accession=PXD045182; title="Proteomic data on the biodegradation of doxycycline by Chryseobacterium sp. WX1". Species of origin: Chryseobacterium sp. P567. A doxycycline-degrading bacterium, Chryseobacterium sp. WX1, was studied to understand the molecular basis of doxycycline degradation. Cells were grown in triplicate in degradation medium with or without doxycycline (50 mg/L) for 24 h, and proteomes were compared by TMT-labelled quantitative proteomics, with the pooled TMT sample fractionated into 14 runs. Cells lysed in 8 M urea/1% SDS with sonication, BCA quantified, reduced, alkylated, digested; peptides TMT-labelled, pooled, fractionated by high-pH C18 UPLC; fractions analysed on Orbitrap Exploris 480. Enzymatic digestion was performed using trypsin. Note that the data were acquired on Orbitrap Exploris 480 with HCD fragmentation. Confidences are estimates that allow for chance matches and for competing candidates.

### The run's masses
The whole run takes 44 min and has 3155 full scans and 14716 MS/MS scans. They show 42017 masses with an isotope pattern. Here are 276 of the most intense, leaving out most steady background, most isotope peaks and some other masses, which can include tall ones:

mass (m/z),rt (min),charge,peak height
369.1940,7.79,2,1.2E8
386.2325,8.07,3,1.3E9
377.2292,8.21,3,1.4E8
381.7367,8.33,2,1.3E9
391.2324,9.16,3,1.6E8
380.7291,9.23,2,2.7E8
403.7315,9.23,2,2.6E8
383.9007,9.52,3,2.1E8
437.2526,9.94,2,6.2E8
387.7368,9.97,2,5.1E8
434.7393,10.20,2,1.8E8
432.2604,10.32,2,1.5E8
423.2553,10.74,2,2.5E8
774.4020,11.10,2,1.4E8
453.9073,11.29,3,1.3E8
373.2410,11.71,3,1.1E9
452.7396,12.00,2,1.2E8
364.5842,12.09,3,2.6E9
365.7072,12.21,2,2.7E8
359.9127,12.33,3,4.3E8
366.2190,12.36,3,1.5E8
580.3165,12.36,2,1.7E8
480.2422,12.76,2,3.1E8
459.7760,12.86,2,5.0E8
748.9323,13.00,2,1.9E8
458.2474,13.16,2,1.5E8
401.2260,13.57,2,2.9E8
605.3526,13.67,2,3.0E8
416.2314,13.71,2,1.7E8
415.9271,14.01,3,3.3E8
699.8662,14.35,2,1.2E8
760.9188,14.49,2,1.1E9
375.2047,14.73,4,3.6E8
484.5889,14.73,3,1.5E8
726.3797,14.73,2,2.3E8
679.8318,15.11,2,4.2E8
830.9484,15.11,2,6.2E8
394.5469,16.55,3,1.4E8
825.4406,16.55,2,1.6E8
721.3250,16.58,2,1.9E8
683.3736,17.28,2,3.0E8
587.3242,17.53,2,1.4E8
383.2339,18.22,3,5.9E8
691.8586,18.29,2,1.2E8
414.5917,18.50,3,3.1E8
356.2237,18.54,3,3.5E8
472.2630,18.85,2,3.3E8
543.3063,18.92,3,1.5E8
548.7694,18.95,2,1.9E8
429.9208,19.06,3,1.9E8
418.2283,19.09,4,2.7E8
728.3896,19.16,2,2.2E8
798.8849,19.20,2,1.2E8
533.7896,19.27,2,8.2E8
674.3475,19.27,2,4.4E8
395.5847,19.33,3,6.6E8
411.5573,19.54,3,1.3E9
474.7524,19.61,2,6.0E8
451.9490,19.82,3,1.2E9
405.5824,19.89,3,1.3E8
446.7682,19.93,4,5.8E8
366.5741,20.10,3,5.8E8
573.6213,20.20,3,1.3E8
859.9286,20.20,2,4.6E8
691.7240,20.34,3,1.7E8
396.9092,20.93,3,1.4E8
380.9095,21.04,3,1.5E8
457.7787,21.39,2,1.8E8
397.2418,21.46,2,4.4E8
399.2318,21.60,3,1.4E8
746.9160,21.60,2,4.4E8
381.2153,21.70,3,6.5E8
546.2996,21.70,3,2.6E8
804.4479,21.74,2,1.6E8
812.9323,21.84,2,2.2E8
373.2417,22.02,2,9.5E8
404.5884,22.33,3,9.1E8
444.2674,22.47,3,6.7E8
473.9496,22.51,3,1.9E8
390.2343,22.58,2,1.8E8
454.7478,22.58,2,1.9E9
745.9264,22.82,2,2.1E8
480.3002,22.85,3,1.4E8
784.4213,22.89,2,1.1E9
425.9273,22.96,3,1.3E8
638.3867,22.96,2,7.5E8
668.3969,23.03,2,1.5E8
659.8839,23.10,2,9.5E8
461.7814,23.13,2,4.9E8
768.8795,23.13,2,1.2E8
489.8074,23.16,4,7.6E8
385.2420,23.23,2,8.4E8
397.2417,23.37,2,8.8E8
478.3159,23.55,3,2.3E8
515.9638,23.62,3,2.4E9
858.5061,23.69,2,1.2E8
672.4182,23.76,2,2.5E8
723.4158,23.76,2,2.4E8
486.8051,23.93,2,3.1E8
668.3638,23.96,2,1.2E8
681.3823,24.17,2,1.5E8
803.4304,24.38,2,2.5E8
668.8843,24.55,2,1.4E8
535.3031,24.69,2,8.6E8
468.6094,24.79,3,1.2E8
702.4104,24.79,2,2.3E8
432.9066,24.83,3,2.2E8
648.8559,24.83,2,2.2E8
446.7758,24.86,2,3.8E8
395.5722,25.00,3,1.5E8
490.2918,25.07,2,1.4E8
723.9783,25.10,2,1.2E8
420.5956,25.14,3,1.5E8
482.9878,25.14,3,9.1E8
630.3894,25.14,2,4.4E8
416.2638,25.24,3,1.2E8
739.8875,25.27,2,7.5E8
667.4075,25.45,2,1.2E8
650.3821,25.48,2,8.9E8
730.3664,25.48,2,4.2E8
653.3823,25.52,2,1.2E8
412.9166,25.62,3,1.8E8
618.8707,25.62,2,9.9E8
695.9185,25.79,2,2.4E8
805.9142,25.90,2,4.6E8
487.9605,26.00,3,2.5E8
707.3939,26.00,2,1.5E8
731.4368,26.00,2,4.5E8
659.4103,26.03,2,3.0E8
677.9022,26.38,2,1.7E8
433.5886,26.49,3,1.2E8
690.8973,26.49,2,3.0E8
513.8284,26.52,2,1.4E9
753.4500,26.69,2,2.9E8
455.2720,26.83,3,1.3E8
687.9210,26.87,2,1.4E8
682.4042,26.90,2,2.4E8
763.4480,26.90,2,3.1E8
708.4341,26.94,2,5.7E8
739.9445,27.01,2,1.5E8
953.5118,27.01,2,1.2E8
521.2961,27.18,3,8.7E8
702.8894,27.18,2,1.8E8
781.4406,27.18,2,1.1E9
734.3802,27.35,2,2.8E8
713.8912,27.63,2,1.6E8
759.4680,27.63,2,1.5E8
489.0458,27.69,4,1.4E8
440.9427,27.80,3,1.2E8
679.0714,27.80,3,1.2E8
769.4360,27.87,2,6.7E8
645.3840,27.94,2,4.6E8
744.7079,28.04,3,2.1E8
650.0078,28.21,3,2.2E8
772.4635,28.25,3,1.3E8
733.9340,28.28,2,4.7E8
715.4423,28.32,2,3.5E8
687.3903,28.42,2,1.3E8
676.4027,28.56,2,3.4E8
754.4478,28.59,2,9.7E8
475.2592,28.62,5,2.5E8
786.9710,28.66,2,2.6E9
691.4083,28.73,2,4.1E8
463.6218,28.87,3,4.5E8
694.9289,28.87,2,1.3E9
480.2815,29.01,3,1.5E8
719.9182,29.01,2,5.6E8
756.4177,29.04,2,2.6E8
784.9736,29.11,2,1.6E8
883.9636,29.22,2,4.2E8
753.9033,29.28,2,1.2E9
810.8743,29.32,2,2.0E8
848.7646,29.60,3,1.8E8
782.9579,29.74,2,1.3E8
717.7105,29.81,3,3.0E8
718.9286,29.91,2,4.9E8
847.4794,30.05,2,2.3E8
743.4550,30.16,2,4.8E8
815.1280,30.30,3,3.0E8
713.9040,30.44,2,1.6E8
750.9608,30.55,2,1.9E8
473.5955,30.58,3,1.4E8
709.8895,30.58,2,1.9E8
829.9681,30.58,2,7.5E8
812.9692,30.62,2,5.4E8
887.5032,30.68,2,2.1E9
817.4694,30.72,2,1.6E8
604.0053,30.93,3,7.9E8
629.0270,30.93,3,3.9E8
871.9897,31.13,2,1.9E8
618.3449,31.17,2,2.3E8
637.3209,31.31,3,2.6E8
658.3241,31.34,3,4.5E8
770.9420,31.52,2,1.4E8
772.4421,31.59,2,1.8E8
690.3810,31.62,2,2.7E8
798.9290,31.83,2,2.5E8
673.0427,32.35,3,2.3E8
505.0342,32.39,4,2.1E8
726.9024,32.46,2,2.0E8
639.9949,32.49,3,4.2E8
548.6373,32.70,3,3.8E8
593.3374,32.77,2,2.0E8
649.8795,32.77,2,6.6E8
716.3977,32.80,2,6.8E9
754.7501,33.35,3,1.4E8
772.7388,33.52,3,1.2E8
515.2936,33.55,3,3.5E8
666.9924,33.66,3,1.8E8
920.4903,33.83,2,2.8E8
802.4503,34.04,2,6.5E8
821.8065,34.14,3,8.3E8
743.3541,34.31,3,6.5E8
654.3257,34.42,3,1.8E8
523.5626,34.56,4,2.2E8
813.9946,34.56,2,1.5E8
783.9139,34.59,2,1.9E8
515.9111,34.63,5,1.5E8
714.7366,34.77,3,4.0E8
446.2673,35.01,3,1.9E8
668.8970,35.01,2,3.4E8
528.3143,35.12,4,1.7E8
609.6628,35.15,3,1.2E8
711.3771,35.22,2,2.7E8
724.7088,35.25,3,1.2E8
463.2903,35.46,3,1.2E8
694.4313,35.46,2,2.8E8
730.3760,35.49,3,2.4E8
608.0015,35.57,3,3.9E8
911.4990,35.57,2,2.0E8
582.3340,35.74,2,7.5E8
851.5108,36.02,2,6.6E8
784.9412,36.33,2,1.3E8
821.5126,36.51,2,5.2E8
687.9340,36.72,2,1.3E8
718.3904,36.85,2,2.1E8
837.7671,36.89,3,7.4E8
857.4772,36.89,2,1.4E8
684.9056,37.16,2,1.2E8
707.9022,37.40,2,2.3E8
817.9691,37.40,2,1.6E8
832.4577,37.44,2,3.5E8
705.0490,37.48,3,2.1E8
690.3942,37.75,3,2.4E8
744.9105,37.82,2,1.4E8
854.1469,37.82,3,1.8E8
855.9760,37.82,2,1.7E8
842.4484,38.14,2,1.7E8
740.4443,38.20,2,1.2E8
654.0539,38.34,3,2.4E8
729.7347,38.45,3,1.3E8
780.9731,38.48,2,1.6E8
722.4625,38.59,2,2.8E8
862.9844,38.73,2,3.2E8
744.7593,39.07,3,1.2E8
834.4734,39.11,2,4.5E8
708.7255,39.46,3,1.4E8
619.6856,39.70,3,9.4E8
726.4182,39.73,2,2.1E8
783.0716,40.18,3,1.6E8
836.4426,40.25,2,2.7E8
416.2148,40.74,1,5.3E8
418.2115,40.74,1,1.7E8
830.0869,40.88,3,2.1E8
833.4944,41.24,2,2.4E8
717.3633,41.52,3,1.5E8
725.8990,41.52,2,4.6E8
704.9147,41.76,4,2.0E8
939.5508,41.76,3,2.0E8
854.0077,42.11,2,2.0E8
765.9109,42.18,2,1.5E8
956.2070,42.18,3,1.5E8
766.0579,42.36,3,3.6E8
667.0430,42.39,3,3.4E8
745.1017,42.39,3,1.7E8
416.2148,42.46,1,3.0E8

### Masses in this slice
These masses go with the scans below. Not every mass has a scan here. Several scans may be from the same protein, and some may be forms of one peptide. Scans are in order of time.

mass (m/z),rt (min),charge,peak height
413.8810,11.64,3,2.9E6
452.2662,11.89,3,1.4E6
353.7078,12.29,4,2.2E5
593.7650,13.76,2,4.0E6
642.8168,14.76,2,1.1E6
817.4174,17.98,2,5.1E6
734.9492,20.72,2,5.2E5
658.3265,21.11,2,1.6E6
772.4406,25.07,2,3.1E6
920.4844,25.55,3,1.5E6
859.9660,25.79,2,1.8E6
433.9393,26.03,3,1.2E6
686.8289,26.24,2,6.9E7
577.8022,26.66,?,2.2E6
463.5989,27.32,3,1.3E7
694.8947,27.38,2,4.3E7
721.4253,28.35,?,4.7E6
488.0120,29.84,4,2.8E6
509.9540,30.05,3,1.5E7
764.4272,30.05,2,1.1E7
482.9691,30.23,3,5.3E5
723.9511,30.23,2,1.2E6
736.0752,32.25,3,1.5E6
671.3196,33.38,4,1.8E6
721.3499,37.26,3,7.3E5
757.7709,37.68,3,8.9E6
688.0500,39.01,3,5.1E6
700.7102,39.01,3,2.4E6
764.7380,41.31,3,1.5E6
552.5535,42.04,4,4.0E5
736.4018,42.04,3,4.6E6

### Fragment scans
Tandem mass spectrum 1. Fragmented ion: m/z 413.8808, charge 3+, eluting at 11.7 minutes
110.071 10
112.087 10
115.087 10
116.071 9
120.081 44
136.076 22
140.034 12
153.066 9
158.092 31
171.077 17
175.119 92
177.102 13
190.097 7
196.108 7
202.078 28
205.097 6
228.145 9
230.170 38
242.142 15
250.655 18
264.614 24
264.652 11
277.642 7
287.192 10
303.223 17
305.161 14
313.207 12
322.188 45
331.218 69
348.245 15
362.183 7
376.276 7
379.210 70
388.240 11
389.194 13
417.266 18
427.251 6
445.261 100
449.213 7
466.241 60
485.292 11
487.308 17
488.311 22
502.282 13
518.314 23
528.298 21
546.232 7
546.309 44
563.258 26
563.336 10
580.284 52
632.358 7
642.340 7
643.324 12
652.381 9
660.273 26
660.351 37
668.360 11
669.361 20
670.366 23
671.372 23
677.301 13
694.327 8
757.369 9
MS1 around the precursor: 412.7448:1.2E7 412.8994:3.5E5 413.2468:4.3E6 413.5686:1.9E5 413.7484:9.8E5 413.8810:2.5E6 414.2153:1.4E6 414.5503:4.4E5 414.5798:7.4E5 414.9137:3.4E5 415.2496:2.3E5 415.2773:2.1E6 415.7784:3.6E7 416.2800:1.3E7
Leading candidate: (+229.16)-TNTNNSGFR (confident)
Protein: Prolyl-tRNA synthetase (EU348_08325, A0A411DLE5, Chryseobacterium indologenes)
Ion assignments:
112.09 immonium R-NH3
120.08 immonium F
158.09 y1-NH3
175.12 y1
177.10 internal GF-CO
205.10 internal GF
230.17 whole tag
303.22 a1
305.16 y2-NH3
322.19 y2
331.22 b1
362.18 y3-NH3
379.21 y3
417.27 a2
427.25 b2-H2O
445.26 b2
449.21 y4-NH3
466.24 y4
518.31 a3
528.30 b3-H2O
546.31 b3
563.26 y5-NH3
580.28 y5
632.36 a4
642.34 b4-H2O
643.32 b4-NH3
660.35 b4
677.30 y6-NH3
694.33 y6
757.37 b5-NH3

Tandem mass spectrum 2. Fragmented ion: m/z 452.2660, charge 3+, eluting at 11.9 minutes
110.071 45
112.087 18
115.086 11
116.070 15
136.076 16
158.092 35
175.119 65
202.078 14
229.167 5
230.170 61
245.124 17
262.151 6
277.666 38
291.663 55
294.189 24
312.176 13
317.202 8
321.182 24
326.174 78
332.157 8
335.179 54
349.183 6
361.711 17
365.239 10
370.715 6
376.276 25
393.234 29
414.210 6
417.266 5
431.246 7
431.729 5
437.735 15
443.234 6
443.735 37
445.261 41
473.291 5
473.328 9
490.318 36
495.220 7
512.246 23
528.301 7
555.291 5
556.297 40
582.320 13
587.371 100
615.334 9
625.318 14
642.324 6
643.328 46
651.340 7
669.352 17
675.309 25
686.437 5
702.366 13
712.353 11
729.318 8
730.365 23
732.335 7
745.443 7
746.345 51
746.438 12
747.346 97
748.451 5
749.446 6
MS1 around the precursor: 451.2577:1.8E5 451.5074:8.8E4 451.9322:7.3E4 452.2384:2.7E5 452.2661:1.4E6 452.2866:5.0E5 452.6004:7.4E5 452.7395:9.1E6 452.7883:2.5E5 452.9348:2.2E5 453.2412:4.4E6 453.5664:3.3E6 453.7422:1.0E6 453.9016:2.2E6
Leading candidate: (+229.16)-SQHSVPNK(+229.16) (confident)
Protein: Uncharacterized protein (EU348_05190, A0A411DJR9, Chryseobacterium indologenes)
Ion assignments:
110.07 immonium H
230.17 whole tag
291.66 b3++
294.19 y3++
317.20 b1
326.17 b4-H2O++
335.18 b4++
376.28 y1
417.27 a2
445.26 b2
473.29 y2-NH3
490.32 y2
582.32 b3
587.37 y3
651.34 b4-H2O
669.35 b4
686.44 y4

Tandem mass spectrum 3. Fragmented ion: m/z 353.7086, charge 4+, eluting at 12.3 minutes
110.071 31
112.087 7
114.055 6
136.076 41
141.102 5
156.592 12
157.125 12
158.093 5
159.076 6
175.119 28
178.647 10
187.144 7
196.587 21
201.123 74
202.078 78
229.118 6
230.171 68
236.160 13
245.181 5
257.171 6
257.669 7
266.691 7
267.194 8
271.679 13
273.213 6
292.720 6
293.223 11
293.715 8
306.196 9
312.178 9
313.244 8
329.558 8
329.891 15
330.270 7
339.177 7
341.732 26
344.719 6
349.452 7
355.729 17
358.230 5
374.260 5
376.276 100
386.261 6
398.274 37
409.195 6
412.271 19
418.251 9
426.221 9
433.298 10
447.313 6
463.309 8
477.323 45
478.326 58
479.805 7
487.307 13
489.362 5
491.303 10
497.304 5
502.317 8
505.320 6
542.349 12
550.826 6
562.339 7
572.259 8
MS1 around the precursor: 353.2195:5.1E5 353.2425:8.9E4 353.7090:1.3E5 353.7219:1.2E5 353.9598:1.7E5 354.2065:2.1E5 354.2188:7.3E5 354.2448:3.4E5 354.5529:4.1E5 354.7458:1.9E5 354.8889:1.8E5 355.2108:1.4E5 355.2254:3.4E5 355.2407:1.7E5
Leading candidate: (+229.16)-AGRPVLYNHR (confident)
Protein: Cell surface protein SprA (sprA, A0A411DU86, Chryseobacterium indologenes)
Ion assignments:
110.07 immonium H
112.09 immonium R-NH3
136.08 immonium Y
156.59 y2++
158.09 y1-NH3
175.12 y1
230.17 whole tag
257.67 b3++
273.21 a1
306.20 b4++
312.18 y2
349.45 precursor-NH3++++
355.73 b5++
358.23 b2
409.20 y3-NH3
412.27 b6++
426.22 y3
497.30 b3-NH3
550.83 b8++
572.26 y4-NH3

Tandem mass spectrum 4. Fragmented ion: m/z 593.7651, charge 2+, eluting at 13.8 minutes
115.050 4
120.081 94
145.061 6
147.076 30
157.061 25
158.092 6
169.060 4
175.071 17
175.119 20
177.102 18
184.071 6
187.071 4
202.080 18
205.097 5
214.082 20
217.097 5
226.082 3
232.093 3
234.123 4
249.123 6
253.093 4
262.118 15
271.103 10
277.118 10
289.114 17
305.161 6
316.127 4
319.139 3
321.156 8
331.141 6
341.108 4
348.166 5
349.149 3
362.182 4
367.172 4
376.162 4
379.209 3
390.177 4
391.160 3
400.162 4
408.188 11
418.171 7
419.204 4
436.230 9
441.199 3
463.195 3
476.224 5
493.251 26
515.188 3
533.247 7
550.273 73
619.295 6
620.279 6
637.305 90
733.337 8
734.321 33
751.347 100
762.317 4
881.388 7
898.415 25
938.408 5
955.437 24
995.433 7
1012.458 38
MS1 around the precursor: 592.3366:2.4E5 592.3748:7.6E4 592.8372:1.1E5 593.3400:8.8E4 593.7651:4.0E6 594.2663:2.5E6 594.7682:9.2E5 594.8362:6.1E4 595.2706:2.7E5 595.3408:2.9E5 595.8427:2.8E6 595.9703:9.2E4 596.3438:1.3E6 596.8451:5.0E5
Leading candidate: SSGGFNSGGGGFR (confident)
Protein: Prolyl-tRNA synthetase (EU348_08325, A0A411DLE5, Chryseobacterium indologenes)
Ion assignments:
115.05 internal GG
120.08 immonium F
145.06 internal SG
147.08 a2
157.06 b2-H2O
158.09 y1-NH3
175.07 b2
175.12 y1
177.10 internal GF-CO
184.07 internal NS-H2O
202.08 internal NS
205.10 internal GF
214.08 b3-H2O
232.09 b3
234.12 internal FN-CO
262.12 internal FN
271.10 b4-H2O
289.11 b4
305.16 y2-NH3
316.13 internal NSGG
319.14 internal GFN
331.14 internal FNS-H2O
349.15 internal FNS
362.18 y3-NH3
367.17 y8-H2O++
376.16 internal GGFN
379.21 y3
418.17 b5-H2O
419.20 y4-NH3
436.23 y4
441.20 y9-NH3++
476.22 y5-NH3
493.25 y5
533.25 y6-NH3
550.27 y6
619.30 y7-H2O
620.28 y7-NH3
637.31 y7
733.34 y8-H2O
734.32 y8-NH3
751.35 y8
881.39 y9-NH3
898.42 y9
938.41 y10-NH3
955.44 y10
995.43 y11-NH3
1012.46 y11

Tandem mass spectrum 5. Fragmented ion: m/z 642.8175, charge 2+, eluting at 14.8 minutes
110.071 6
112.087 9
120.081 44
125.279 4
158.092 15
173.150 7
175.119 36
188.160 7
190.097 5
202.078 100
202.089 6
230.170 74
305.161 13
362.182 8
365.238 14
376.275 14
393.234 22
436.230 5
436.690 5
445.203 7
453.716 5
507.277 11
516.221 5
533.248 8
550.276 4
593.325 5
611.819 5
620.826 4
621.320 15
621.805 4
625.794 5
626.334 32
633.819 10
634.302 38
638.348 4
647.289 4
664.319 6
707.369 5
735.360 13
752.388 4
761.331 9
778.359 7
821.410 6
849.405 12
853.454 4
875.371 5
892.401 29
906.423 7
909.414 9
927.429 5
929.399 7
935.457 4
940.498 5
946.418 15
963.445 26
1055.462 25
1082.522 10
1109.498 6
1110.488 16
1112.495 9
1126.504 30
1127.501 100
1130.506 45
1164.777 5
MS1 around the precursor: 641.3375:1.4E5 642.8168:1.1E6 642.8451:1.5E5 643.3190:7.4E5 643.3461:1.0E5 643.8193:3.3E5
Leading candidate: (+229.16)-YNNNNGGFR (confident)
Protein: Prolyl-tRNA synthetase (EU348_08325, A0A411DLE5, Chryseobacterium indologenes)
Ion assignments:
112.09 immonium R-NH3
120.08 immonium F
158.09 y1-NH3
175.12 y1
230.17 whole tag
305.16 y2-NH3
362.18 y3-NH3
365.24 a1
393.23 b1
436.23 y4
507.28 b2
533.25 y5-NH3
550.28 y5
593.33 a3
621.32 b3
633.82 precursor-H2O++
634.30 precursor-NH3++
647.29 y6-NH3
664.32 y6
707.37 a4
735.36 b4
761.33 y7-NH3
778.36 y7
821.41 a5
849.41 b5
875.37 y8-NH3
892.40 y8
906.42 b6
935.46 a7
946.42 b7-NH3
963.45 b7

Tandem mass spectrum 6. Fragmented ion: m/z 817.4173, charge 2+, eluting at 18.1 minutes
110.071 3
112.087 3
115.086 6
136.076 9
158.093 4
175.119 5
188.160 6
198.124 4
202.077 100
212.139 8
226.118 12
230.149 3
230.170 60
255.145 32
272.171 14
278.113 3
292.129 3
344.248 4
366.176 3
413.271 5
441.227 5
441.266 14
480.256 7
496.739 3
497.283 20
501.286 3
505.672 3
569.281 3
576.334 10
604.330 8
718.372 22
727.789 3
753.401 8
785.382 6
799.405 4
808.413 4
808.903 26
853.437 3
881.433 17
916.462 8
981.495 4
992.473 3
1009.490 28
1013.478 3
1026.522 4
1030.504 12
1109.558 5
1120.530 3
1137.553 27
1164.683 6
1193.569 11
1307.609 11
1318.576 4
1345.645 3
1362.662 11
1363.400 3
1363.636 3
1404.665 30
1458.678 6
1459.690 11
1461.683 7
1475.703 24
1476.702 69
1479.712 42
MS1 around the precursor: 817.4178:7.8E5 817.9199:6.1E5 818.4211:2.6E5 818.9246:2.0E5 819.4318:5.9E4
Leading candidate: (+229.16)-PNYNYQQPQPR (confident)
Protein: Prolyl-tRNA synthetase (EU348_08325, A0A411DLE5, Chryseobacterium indologenes)
Ion assignments:
112.09 immonium R-NH3
136.08 immonium Y
158.09 y1-NH3
175.12 y1
198.12 internal QP-CO
226.12 internal QP
230.17 whole tag
255.15 y2-NH3
272.17 y2
278.11 internal NY
292.13 internal YQ
413.27 a2
441.27 b2
480.26 y4-NH3
497.28 y4
576.33 a3
604.33 b3
718.37 b4
753.40 y6
808.41 precursor-H2O++
808.90 precursor-NH3++
853.44 a5
881.43 b5
916.46 y7
981.50 a6
992.47 b6-NH3
1009.49 b6
1013.48 y8-NH3
1030.50 y8
1109.56 a7
1120.53 b7-NH3
1137.55 b7
1193.57 y9
1307.61 y10
1345.65 b9-NH3
1362.66 b9

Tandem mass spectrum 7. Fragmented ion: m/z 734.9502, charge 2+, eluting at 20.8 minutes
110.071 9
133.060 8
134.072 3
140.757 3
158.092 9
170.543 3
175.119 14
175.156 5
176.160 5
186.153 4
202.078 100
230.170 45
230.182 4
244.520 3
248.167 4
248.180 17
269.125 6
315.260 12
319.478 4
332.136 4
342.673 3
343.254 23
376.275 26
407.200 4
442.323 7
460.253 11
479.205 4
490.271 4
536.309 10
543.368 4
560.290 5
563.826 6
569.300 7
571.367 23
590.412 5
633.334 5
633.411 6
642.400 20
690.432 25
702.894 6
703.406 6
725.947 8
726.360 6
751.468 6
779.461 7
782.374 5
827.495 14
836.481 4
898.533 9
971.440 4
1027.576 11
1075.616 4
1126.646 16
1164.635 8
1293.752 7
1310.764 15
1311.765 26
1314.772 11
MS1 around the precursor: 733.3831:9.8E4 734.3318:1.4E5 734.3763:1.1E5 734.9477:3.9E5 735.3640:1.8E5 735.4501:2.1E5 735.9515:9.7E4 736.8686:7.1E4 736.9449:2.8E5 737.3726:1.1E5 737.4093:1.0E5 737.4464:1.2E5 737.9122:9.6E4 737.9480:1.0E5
Leading candidate: (+229.16)-IVEAHGGSIK(+229.16) (confident)
Protein: histidine kinase (EU348_11835, A0A411DN82, Chryseobacterium indologenes)
Ion assignments:
110.07 immonium H
230.17 whole tag
315.26 a1
343.25 b1
376.28 y1
442.32 b2
543.37 a3
563.83 y9++
571.37 b3
633.41 y4
642.40 b4
690.43 y5
725.95 precursor-H2O++
751.47 a5
779.46 b5
827.50 y6
836.48 b6
898.53 y7
1027.58 y8
1075.62 b9-H2O
1126.65 y9

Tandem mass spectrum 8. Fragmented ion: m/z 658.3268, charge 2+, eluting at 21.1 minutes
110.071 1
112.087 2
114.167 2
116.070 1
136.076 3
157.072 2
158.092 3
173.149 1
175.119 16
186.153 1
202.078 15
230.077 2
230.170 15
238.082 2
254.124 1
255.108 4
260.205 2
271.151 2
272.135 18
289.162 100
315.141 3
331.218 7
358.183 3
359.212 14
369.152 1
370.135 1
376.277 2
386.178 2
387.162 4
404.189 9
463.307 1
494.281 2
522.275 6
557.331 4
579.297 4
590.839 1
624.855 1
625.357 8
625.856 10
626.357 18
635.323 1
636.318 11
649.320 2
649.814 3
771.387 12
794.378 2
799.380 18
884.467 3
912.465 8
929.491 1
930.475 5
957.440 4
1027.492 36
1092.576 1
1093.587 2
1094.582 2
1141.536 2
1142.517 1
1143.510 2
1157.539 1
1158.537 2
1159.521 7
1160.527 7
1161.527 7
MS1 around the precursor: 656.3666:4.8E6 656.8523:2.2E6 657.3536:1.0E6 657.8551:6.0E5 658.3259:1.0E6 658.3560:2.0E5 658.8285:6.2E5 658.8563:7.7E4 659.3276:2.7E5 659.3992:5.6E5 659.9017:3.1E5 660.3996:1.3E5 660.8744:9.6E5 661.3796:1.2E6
Leading candidate: (+229.16)-EYGGYLN(+0.98)NR (confident)
Protein: succinate dehydrogenase (EU348_04610, A0A411DJG2, Chryseobacterium indologenes)
Ion assignments:
112.09 immonium R-NH3
136.08 immonium Y
158.09 y1-NH3
175.12 y1
230.08 internal N(+0.98)N
230.17 whole tag
271.15 y2-H2O
272.14 y2-NH3
289.16 y2
331.22 a1
359.21 b1
386.18 y3-H2O
387.16 y3-NH3
404.19 y3
494.28 a2
522.28 b2
579.30 b3
636.32 b4
649.32 precursor-H2O++
649.81 precursor-NH3++
771.39 a5
794.38 y7
799.38 b5
884.47 a6
912.47 b6
957.44 y8
1027.49 b7
1141.54 b8

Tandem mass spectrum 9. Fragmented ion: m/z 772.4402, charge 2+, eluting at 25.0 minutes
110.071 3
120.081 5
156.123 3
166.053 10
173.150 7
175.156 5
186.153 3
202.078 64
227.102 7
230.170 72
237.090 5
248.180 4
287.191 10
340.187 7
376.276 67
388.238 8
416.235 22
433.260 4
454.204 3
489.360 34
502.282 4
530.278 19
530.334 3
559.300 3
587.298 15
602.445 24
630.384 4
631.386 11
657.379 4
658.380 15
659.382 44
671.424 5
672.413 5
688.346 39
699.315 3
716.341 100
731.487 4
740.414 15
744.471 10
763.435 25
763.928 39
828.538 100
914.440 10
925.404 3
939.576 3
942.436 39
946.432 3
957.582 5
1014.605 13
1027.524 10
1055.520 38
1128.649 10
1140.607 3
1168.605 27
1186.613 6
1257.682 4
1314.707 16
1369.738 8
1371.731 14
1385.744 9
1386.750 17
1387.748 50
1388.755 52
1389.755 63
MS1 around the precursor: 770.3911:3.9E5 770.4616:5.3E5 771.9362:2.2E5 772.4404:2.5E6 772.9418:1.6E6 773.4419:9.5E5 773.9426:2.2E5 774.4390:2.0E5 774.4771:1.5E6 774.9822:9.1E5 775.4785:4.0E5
Leading candidate: (+229.16)-GENGEPELIK(+229.16) (confident)
Protein: succinate dehydrogenase (EU348_04610, A0A411DJG2, Chryseobacterium indologenes)
Ion assignments:
227.10 internal EP
230.17 whole tag
287.19 b1
340.19 internal PEL
376.28 y1
388.24 a2
416.24 b2
489.36 y2
502.28 a3
530.28 b3
559.30 a4
587.30 b4
602.45 y3
688.35 a5
699.32 b5-NH3
716.34 b5
731.49 y4
763.44 precursor-H2O++
763.93 precursor-NH3++
828.54 y5
914.44 a7
925.40 b7-NH3
939.58 y6-H2O
942.44 b7
957.58 y6
1014.61 y7
1027.52 a8
1055.52 b8
1128.65 y8
1140.61 a9
1168.61 b9
1257.68 y9

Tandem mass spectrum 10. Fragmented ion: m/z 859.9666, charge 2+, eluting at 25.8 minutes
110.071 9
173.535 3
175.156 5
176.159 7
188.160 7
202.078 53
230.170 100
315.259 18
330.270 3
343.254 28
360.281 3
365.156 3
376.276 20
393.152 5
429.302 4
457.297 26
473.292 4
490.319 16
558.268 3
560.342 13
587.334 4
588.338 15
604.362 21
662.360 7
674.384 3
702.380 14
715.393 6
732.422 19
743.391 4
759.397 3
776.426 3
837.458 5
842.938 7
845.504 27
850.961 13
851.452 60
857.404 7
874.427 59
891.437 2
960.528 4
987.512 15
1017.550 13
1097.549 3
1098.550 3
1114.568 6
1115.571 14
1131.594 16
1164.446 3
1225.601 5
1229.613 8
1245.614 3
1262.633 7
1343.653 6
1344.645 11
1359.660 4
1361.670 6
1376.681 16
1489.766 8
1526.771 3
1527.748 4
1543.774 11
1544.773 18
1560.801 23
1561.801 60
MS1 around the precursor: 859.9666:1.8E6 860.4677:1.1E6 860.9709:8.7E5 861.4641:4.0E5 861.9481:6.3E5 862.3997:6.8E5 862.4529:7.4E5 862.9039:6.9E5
Leading candidate: (+229.16)-LNMNGDIQNNK(+229.16) (confident)
Protein: Cell surface protein SprA (sprA, A0A411DU86, Chryseobacterium indologenes)
Ion assignments:
230.17 whole tag
315.26 a1
343.25 b1
376.28 y1
429.30 a2
457.30 b2
473.29 y2-NH3
490.32 y2
560.34 a3
587.33 y3-NH3
588.34 b3
604.36 y3
674.38 a4
702.38 b4
715.39 y4-NH3
732.42 y4
759.40 b5
845.50 y5
850.96 precursor-H2O++
851.45 precursor-NH3++
857.40 b6-NH3
874.43 b6
960.53 y6
987.51 b7
1017.55 y7
1098.55 b8-NH3
1114.57 y8-NH3
1115.57 b8
1131.59 y8
1229.61 b9
1245.61 y9-NH3
1262.63 y9
1343.65 b10
1359.66 y10-NH3
1376.68 y10

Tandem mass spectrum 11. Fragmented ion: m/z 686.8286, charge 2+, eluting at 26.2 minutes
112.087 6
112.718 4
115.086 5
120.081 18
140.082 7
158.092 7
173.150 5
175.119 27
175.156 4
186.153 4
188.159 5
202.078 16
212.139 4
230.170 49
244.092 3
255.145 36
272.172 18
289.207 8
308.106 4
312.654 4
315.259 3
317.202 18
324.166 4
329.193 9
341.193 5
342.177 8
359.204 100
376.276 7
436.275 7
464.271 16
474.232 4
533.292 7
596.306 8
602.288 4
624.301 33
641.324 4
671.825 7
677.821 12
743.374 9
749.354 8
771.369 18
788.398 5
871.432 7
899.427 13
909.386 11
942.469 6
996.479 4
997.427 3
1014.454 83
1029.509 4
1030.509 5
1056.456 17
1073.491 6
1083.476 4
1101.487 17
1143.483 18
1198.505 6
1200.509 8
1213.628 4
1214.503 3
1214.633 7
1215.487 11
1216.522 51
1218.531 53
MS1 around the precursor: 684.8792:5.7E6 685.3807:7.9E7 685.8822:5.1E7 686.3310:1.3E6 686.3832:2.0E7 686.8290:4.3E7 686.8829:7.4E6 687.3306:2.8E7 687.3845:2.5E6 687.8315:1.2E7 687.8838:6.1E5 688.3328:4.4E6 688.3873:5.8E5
Leading candidate: (+229.16)-SFC(+57.02)FQDSPR (confident)
Protein: succinate dehydrogenase (EU348_04610, A0A411DJG2, Chryseobacterium indologenes)
Ion assignments:
112.09 immonium R-NH3
120.08 immonium F
158.09 y1-NH3
175.12 y1
230.17 whole tag
244.09 internal QD
255.15 y2-NH3
272.17 y2
289.21 a1
308.11 internal FC(+57.02)
317.20 b1
341.19 y3-H2O
342.18 y3-NH3
359.20 y3
436.28 a2
464.27 b2
474.23 y4
596.31 a3
602.29 y5
624.30 b3
677.82 precursor-H2O++
743.37 a4
749.35 y6
771.37 b4
871.43 a5
899.43 b5
909.39 y7
997.43 b6-NH3
1014.45 b6
1056.46 y8
1073.49 a7
1083.48 b7-H2O
1101.49 b7

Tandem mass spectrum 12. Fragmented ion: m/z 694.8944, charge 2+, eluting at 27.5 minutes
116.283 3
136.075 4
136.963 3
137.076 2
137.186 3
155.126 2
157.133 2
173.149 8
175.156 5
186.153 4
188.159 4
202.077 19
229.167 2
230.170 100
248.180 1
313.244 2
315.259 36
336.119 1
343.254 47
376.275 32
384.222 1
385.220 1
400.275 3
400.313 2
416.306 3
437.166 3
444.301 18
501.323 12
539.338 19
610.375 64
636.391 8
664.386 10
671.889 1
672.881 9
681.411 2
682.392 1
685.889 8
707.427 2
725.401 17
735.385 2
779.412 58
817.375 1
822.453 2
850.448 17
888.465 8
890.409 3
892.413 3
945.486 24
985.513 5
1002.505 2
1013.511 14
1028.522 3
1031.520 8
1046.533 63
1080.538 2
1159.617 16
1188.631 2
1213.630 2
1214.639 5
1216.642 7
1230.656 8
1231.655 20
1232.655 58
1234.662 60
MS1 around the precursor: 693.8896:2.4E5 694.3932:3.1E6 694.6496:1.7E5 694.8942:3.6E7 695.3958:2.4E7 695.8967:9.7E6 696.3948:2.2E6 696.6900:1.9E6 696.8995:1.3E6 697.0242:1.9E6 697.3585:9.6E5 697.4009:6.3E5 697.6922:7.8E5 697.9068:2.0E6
Leading candidate: (+229.16)-ITGYDAYK(+229.16) (confident)
Protein: succinate dehydrogenase (EU348_04610, A0A411DJG2, Chryseobacterium indologenes)
Ion assignments:
136.08 immonium Y
230.17 whole tag
315.26 a1
336.12 internal GYD
343.25 b1
376.28 y1
416.31 a2
437.17 internal TGYD
444.30 b2
501.32 b3
539.34 y2
610.38 y3
636.39 a4
664.39 b4
685.89 precursor-H2O++
725.40 y4
779.41 b5
822.45 a6
850.45 b6
888.47 y5
945.49 y6
985.51 a7
1013.51 b7
1028.52 y7-H2O
1046.53 y7

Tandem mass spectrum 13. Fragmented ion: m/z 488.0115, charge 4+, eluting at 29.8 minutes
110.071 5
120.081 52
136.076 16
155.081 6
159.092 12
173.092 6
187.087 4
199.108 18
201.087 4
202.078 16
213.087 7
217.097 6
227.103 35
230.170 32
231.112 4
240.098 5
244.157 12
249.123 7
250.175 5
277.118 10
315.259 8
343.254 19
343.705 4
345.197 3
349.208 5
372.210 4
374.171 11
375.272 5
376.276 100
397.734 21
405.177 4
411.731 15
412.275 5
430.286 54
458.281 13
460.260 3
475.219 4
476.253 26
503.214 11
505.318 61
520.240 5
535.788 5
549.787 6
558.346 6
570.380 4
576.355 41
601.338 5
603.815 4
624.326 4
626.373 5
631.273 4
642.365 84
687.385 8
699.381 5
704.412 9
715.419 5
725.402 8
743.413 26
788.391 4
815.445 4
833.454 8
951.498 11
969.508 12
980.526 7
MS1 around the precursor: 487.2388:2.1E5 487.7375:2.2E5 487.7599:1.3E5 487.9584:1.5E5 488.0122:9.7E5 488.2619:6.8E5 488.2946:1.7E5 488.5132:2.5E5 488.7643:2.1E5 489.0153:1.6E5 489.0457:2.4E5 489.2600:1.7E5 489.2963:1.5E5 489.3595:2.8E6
Leading candidate: (+229.16)-ISPDTPEFEQAEK(+229.16) (confident)
Protein: succinate dehydrogenase (EU348_04610, A0A411DJG2, Chryseobacterium indologenes)
Ion assignments:
120.08 immonium F
173.09 internal AE-CO
199.11 internal TP
201.09 internal AE
213.09 internal PD
227.10 internal PE
230.17 whole tag
244.16 y2-H2O++
249.12 internal EF-CO
277.12 internal EF
315.26 a1
343.25 b1
343.71 y4-H2O++
374.17 internal PEF
376.28 y1
405.18 internal FEQ
412.28 b2-H2O
430.29 b2
475.22 internal TPEF
503.21 internal PEFE
505.32 y2
558.35 y3-H2O
576.36 y3
603.82 y8++
631.27 internal PEFEQ
642.37 b4
687.39 y4-NH3
704.41 y4
715.42 a5
725.40 b5-H2O
743.41 b5
815.45 y5-H2O
833.45 y5
951.50 b7-H2O
969.51 b7
980.53 y6

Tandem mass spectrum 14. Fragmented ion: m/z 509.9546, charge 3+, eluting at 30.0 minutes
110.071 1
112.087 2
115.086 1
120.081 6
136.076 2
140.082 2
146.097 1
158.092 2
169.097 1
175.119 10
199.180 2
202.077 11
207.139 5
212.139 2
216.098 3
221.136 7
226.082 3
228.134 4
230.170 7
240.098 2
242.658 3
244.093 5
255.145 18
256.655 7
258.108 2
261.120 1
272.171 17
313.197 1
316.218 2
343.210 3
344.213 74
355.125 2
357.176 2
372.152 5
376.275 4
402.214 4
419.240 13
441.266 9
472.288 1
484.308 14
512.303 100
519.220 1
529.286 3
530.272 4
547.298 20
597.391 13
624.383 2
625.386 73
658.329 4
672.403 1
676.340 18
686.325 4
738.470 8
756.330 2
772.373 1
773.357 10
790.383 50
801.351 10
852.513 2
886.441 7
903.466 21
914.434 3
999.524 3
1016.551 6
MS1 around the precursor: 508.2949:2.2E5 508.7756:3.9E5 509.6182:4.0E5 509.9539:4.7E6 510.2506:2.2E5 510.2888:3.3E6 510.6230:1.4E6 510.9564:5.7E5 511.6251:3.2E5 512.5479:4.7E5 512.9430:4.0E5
Leading candidate: (+229.16)-NPAIINEQFPR (confident)
Protein: Luciferase-like monooxygenase (EU348_05950, A0A411DK86, Chryseobacterium indologenes)
Ion assignments:
112.09 immonium R-NH3
120.08 immonium F
158.09 y1-NH3
169.10 internal PA
175.12 y1
216.10 internal NE-CO
226.08 internal NE-H2O
228.13 internal IN
230.17 whole tag
240.10 internal EQ-H2O
244.09 internal NE
255.15 y2-NH3
258.11 internal EQ
272.17 y2
316.22 a1
344.21 b1
357.18 internal INE
372.15 internal NEQ
402.21 y3-NH3
419.24 y3
441.27 b2
484.31 a3
512.30 b3
519.22 internal NEQF
529.29 y4-H2O
530.27 y4-NH3
547.30 y4
597.39 a4
625.39 b4
658.33 y5-H2O
676.34 y5
738.47 b5
772.37 y6-H2O
773.36 y6-NH3
790.38 y6
852.51 b6
886.44 y7-NH3
903.47 y7
999.52 y8-NH3
1016.55 y8

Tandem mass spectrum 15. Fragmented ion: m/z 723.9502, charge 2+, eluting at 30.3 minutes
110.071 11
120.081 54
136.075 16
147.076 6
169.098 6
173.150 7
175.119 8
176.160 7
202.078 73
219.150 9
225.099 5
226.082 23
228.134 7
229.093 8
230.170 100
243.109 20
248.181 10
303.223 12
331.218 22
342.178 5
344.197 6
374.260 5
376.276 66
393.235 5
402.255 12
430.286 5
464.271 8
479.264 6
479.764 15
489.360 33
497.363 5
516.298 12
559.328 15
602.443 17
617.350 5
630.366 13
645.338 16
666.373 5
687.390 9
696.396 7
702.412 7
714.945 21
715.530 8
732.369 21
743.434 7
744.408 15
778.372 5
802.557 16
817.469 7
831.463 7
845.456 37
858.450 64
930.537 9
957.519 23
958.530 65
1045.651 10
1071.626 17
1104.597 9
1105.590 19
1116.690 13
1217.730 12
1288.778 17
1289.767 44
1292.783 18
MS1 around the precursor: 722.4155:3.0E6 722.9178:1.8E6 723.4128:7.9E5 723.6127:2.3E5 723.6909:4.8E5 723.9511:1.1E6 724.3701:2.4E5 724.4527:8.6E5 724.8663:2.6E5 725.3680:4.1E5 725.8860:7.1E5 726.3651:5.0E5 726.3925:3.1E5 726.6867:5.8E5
Leading candidate: (+229.16)-TANESLIIK(+229.16) (confident)
Protein: histidine kinase (EU348_11835, A0A411DN82, Chryseobacterium indologenes)
Ion assignments:
230.17 whole tag
303.22 a1
331.22 b1
374.26 a2
376.28 y1
402.26 b2
489.36 y2
516.30 b3
602.44 y3
645.34 b4
714.95 precursor-H2O++
715.53 y4
732.37 b5
802.56 y5
845.46 b6
958.53 b7
1045.65 y7
1071.63 b8
1116.69 y8

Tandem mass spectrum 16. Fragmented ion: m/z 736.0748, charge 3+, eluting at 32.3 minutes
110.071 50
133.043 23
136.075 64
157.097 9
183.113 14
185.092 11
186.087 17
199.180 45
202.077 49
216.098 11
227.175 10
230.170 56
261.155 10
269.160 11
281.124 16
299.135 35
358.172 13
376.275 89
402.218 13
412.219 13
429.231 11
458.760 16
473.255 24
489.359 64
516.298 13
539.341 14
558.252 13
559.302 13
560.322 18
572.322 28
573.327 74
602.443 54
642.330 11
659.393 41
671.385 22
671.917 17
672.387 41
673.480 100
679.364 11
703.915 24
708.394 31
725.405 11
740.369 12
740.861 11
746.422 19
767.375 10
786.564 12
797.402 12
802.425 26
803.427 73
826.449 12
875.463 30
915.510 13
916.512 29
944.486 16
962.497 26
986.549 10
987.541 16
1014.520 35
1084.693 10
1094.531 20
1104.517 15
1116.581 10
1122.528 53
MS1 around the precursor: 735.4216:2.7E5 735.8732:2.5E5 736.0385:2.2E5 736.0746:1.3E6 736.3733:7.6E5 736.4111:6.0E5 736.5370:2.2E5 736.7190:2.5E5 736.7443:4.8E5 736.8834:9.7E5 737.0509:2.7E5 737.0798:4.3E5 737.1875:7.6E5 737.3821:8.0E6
Leading candidate: (+229.16)-TQTVSESC(+57.02)PSNIALIK(+229.16) (confident)
Protein: Diphosphomevalonate decarboxylase (EU348_03690, A0A411DIY6, Chryseobacterium indologenes)
Ion assignments:
133.04 immonium C(cam)
230.17 whole tag
281.12 internal PSN-H2O
299.14 internal PSN
376.28 y1
412.22 internal PSNI
489.36 y2
560.32 b3
602.44 y3
659.39 b4
673.48 y4
746.42 b5
786.56 y5
875.46 b6
944.49 b7-H2O
962.50 b7
1084.69 y8
1094.53 a8
1104.52 b8-H2O
1122.53 b8

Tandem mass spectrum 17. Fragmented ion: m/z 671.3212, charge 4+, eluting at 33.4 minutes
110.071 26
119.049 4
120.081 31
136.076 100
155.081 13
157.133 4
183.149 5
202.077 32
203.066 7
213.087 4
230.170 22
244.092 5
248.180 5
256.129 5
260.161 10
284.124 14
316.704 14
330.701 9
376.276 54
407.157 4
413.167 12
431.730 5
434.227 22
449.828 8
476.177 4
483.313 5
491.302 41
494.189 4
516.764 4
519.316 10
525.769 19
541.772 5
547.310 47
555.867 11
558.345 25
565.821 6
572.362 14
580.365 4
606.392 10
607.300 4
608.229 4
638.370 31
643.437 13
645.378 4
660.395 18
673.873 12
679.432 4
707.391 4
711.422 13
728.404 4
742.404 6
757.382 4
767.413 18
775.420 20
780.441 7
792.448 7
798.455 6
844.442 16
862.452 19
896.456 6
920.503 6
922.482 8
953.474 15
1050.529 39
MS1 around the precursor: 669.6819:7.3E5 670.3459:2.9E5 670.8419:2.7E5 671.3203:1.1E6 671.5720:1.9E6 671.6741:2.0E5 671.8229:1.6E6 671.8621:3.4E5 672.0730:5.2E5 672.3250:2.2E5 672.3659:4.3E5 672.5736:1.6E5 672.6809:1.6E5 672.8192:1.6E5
Leading candidate: (+229.16)-GM(+15.99)IIDSYGADSNYPGEEFDK(+229.16) (confident)
Protein: Phosphoribosylpyrophosphate synthetase (EU348_19715, A0A411DSE5, Chryseobacterium indologenes)
Ion assignments:
120.08 immonium F
136.08 immonium Y
155.08 internal PG
203.07 internal DS
230.17 whole tag
244.09 internal GAD
284.12 internal PGE
376.28 y1
407.16 internal YGAD
413.17 internal PGEE
434.23 b2
483.31 b3-CH4SO
491.30 y2
516.76 y7-H2O++
519.32 a3
525.77 y7++
547.31 b3
607.30 y8++
638.37 y3
660.40 b4
711.42 b5-CH4SO
767.41 y4
775.42 b5
798.46 b6-CH4SO
844.44 b6-H2O
862.45 b6
896.46 y5
953.47 y6
1050.53 y7

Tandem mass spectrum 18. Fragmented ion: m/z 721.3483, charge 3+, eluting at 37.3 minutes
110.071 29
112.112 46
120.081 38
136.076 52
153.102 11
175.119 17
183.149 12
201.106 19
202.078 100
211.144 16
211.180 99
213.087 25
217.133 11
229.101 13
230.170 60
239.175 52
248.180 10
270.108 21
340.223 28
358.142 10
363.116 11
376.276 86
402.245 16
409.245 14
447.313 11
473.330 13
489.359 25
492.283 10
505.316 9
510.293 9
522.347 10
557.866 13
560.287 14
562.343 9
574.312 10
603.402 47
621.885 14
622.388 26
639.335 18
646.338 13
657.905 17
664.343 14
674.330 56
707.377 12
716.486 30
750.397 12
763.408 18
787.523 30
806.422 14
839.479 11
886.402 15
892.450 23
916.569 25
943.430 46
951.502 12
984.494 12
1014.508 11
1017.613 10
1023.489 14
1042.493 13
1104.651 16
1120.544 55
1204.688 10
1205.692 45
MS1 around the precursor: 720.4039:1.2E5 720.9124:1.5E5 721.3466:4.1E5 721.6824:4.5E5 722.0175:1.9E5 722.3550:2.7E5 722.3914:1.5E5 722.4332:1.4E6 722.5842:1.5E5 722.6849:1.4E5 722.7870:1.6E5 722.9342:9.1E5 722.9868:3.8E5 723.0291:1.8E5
Leading candidate: (+229.16)-SENNPDGVPMEVFDNIR (confident)
Protein: Alpha/beta hydrolase (QX233_04280, A0AAJ1R0Y1, Chryseobacterium gambrini)
Ion assignments:
120.08 immonium F
175.12 y1
230.17 whole tag
270.11 internal PDG
358.14 internal PME
402.25 y3
560.29 b3
646.34 a4
664.34 y5
674.33 b4
763.41 y6
886.40 b6
892.45 y7
943.43 b7
1014.51 a8
1023.49 y8
1042.49 b8
1120.54 y9

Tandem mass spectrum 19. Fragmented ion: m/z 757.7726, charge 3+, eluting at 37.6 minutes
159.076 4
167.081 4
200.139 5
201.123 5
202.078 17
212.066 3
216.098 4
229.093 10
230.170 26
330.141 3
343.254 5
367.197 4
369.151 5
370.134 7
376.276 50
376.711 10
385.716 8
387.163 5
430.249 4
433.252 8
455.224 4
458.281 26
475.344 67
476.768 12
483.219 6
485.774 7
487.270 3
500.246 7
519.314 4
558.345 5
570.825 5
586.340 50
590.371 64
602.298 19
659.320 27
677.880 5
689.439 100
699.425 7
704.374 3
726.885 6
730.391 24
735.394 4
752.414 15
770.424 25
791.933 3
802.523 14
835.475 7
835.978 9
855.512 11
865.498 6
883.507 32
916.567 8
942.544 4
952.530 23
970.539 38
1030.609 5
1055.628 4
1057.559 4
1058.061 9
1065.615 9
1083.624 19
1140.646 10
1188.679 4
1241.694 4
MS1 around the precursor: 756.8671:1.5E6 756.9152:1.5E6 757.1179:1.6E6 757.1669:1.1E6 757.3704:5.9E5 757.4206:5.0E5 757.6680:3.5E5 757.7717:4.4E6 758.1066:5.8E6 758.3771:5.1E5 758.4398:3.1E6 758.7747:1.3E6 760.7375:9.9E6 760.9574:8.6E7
Leading candidate: (+229.16)-LDQPSLSLGTNNIVDVK(+229.16) (confident)
Protein: Cell surface protein SprA (sprA, A0A411DU86, Chryseobacterium indologenes)
Ion assignments:
159.08 internal GT
201.12 internal SL
216.10 internal TN
229.09 internal NN
230.17 whole tag
330.14 internal TNN
343.25 b1
376.28 y1
387.16 internal GTNN
458.28 b2
475.34 y2
558.35 a3
586.34 b3
590.37 y3
689.44 y4
752.41 b5-H2O
770.42 b5
802.52 y5
855.51 a6
865.50 b6-H2O
883.51 b6
916.57 y6
942.54 a7
952.53 b7-H2O
970.54 b7
1030.61 y7
1055.63 a8
1065.62 b8-H2O
1083.62 b8
1140.65 b9
1188.68 y9
1241.69 b10

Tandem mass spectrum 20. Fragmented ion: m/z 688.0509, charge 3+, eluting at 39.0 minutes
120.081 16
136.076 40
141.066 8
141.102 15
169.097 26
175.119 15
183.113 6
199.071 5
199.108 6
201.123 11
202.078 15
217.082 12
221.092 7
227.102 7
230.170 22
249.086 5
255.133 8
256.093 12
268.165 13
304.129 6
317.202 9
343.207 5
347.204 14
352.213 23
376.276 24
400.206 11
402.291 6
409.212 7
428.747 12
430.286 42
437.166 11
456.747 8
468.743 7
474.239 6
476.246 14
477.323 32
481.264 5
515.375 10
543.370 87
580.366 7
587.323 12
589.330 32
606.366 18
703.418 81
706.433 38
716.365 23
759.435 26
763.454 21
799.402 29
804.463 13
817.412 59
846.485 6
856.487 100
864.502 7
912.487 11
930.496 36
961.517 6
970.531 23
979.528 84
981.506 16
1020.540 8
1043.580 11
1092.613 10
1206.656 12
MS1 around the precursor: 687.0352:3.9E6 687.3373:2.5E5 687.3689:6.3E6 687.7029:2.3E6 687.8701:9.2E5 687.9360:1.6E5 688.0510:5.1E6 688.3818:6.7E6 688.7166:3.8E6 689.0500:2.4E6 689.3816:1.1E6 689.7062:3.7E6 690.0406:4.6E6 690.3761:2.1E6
Leading candidate: (+229.16)-SLIYGTDLNPAVLETAR (confident)
Protein: Protein-glutamate O-methyltransferase CheR (EU348_20325, A0A411DST2, Chryseobacterium indologenes)
Ion assignments:
136.08 immonium Y
141.10 internal PA-CO
169.10 internal PA
175.12 y1
199.07 internal TD-H2O
217.08 internal TD
221.09 internal YG
230.17 whole tag
268.17 internal PAV
317.20 b1
347.20 y3
402.29 a2
428.75 y8++
430.29 b2
437.17 internal YGTD
476.25 y4
515.38 a3
543.37 b3
589.33 y5
706.43 b4
759.44 y7
763.45 b5
846.49 b6-H2O
856.49 y8
864.50 b6
961.52 b7-H2O
970.53 y9
979.53 b7
1092.61 b8
1206.66 b9
Likely interfering peptide: (+229.16)-DELETILSETPETK(+229.16) (3+), giving y1 376.28, b2 474.24, y2 477.32, b3 587.32, y3 606.37, y4 703.42, b4 716.37, y5 804.46, b5 817.41, b6 930.50, y7 1020.54, b7 1043.58

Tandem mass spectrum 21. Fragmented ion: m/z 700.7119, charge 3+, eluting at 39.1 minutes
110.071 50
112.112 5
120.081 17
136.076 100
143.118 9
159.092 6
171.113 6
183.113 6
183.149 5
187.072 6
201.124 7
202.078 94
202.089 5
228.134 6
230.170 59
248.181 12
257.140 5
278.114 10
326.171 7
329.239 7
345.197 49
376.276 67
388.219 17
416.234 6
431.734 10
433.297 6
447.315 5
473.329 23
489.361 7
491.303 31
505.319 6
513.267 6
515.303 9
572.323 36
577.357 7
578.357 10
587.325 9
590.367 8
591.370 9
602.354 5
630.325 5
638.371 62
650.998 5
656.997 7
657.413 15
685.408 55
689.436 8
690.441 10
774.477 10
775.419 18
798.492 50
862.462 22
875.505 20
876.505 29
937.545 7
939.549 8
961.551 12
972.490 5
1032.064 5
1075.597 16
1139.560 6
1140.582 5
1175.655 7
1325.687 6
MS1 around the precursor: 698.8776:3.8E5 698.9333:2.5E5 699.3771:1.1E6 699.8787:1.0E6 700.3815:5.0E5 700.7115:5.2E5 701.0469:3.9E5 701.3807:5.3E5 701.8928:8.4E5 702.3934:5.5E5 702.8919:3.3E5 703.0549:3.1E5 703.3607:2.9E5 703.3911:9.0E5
Leading candidate: (+229.16)-N(+0.98)AVGIIYNYSHFDK(+229.16) (confident)
Protein: YaiO family outer membrane beta-barrel protein (yaiO, A0A411DL75, Chryseobacterium indologenes)
Ion assignments:
110.07 immonium H
120.08 immonium F
136.08 immonium Y
143.12 internal AV-CO
171.11 internal AV
228.13 internal AVG
230.17 whole tag
278.11 internal YN
345.20 b1
376.28 y1
388.22 y4++
416.23 b2
431.73 y5++
491.30 y2
513.27 y6++
515.30 b3
572.32 b4
638.37 y3
657.41 a5
685.41 b5
798.49 b6
862.46 y5
961.55 b7
1075.60 b8
1139.56 y7
1325.69 b10

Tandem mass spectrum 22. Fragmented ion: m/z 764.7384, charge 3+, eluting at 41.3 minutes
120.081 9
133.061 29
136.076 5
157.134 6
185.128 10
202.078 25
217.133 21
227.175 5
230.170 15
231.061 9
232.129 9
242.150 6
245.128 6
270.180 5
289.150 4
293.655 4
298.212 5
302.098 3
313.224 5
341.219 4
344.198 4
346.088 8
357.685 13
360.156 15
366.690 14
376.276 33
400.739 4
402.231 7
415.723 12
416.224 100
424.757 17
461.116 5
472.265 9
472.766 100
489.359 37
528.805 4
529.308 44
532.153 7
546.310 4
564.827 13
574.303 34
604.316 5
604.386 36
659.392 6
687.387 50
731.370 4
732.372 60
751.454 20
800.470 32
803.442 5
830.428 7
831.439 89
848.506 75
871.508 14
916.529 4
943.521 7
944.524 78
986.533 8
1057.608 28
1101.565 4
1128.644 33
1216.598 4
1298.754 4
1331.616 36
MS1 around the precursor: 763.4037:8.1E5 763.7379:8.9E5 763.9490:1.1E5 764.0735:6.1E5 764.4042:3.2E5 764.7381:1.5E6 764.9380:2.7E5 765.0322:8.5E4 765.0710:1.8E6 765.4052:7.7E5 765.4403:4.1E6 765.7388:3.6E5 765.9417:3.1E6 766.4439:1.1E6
Leading candidate: (+229.16)-SAGEILADDDDIPFDIK(+229.16) (confident)
Protein: histidine kinase (EU348_11835, A0A411DN82, Chryseobacterium indologenes)
Ion assignments:
120.08 immonium F
230.17 whole tag
298.21 internal ILA
302.10 internal ADD
346.09 internal DDD
360.16 internal PFD
376.28 y1
424.76 y5++
461.12 internal DDDD
489.36 y2
546.31 a4
574.30 b4
604.39 y3
659.39 a5
687.39 b5
751.45 y4
800.47 b6
848.51 y5
871.51 b7
986.53 b8
1101.57 b9
1216.60 b10
1331.62 b11

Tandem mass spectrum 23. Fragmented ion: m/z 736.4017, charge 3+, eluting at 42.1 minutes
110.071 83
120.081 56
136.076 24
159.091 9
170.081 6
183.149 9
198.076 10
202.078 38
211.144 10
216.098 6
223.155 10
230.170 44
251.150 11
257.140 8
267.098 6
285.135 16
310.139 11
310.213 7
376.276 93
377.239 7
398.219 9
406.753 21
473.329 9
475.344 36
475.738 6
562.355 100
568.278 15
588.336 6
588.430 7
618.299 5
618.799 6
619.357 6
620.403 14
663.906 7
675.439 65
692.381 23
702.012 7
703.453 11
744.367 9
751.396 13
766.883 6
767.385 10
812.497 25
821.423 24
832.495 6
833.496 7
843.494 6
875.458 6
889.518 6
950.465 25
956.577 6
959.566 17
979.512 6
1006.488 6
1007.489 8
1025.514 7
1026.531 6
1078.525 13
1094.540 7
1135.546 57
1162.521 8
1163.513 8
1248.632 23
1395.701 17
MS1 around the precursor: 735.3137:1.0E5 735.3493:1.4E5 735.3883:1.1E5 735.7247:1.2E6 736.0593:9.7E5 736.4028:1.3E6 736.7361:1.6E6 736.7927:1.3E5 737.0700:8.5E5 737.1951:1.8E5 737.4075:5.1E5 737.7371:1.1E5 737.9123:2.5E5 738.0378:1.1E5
Leading candidate: (+229.16)-FSVEEEQGIFHLWK(+229.16) (confident)
Protein: DUF2236 domain-containing protein (EU348_06405, A0A411DKE6, Chryseobacterium indologenes)
Ion assignments:
110.07 immonium H
120.08 immonium F
159.09 immonium W
223.16 internal HL-CO
230.17 whole tag
251.15 internal HL
257.14 internal FH-CO
285.14 internal FH
376.28 y1
377.24 b1
398.22 internal IFH
406.75 y4++
562.36 y2
675.44 y3
692.38 b4
766.88 b11++
767.39 b11++ isotope
812.50 y4
821.42 b5
950.47 b6
959.57 y5
1078.53 b7
1135.55 b8
1248.63 b9
1395.70 b10

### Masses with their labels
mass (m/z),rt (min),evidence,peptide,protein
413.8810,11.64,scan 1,(+229.16)-TNTNNSGFR,Prolyl-tRNA synthetase (A0A411DLE5)
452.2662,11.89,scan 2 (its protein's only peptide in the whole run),(+229.16)-SQHSVPNK(+229.16),Uncharacterized protein (A0A411DJR9) (rests on one peptide)
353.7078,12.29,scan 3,(+229.16)-AGRPVLYNHR,sprA
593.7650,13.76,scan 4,SSGGFNSGGGGFR,Prolyl-tRNA synthetase (A0A411DLE5)
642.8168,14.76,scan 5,(+229.16)-YNNNNGGFR,Prolyl-tRNA synthetase (A0A411DLE5)
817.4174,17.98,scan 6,(+229.16)-PNYNYQQPQPR,Prolyl-tRNA synthetase (A0A411DLE5)
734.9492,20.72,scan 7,(+229.16)-IVEAHGGSIK(+229.16),histidine kinase (A0A411DN82)
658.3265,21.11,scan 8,(+229.16)-EYGGYLN(+0.98)NR,succinate dehydrogenase (A0A411DJG2)
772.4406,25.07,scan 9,(+229.16)-GENGEPELIK(+229.16),succinate dehydrogenase (A0A411DJG2)
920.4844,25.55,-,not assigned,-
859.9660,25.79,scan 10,(+229.16)-LNMNGDIQNNK(+229.16),sprA
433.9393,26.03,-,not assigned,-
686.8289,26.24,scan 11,(+229.16)-SFC(+57.02)FQDSPR,succinate dehydrogenase (A0A411DJG2)
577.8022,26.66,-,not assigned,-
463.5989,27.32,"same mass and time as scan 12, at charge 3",(+229.16)-ITGYDAYK(+229.16),succinate dehydrogenase (A0A411DJG2)
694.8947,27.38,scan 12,(+229.16)-ITGYDAYK(+229.16),succinate dehydrogenase (A0A411DJG2)
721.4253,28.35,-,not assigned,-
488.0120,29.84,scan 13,(+229.16)-ISPDTPEFEQAEK(+229.16),succinate dehydrogenase (A0A411DJG2)
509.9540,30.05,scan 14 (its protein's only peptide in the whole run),(+229.16)-NPAIINEQFPR,Luciferase-like monooxygenase (A0A411DK86) (rests on one peptide)
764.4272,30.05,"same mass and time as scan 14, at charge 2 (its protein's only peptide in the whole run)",(+229.16)-NPAIINEQFPR,Luciferase-like monooxygenase (A0A411DK86) (rests on one peptide)
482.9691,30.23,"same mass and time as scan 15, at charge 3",(+229.16)-TANESLIIK(+229.16),histidine kinase (A0A411DN82)
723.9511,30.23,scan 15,(+229.16)-TANESLIIK(+229.16),histidine kinase (A0A411DN82)
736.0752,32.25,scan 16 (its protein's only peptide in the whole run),(+229.16)-TQTVSESC(+57.02)PSNIALIK(+229.16),Diphosphomevalonate decarboxylase (A0A411DIY6) (rests on one peptide)
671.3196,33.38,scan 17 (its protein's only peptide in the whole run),(+229.16)-GM(+15.99)IIDSYGADSNYPGEEFDK(+229.16),Phosphoribosylpyrophosphate synthetase (A0A411DSE5) (rests on one peptide)
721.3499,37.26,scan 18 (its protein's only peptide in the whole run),(+229.16)-SENNPDGVPMEVFDNIR,Alpha/beta hydrolase (A0AAJ1R0Y1) (rests on one peptide)
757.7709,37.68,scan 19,(+229.16)-LDQPSLSLGTNNIVDVK(+229.16),sprA
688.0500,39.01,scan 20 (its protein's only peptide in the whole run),(+229.16)-SLIYGTDLNPAVLETAR,Protein-glutamate O-methyltransferase CheR (A0A411DST2) (rests on one peptide)
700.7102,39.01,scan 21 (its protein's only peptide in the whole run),(+229.16)-N(+0.98)AVGIIYNYSHFDK(+229.16),yaiO (rests on one peptide)
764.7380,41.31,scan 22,(+229.16)-SAGEILADDDDIPFDIK(+229.16),histidine kinase (A0A411DN82)
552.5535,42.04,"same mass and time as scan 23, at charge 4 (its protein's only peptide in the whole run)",(+229.16)-FSVEEEQGIFHLWK(+229.16),DUF2236 domain-containing protein (A0A411DKE6) (rests on one peptide)
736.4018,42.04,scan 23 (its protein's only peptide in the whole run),(+229.16)-FSVEEEQGIFHLWK(+229.16),DUF2236 domain-containing protein (A0A411DKE6) (rests on one peptide)

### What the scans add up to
- Scans 1, 4, 5 and 6: 4 peptides of Prolyl-tRNA synthetase (EU348_08325, A0A411DLE5, Chryseobacterium indologenes). These scans cover residues 239-247, 306-325 and 334-346 of its 366 residues.
- Scans 3, 10 and 19: 3 peptides of Cell surface protein SprA (sprA, A0A411DU86, Chryseobacterium indologenes). These scans cover residues 541-551, 1129-1145 and 1753-1762 of its 2347 residues.
- Scans 7, 15 and 22: 3 peptides of histidine kinase (EU348_11835, A0A411DN82, Chryseobacterium indologenes). These scans cover residues 655-663, 687-703 and 863-872 of its 901 residues.
- Scans 8, 9, 11, 12 and 13: 5 peptides of succinate dehydrogenase (EU348_04610, A0A411DJG2, Chryseobacterium indologenes). These scans cover residues 61-69, 137-145, 384-391, 469-481 and 613-622 of its 638 residues.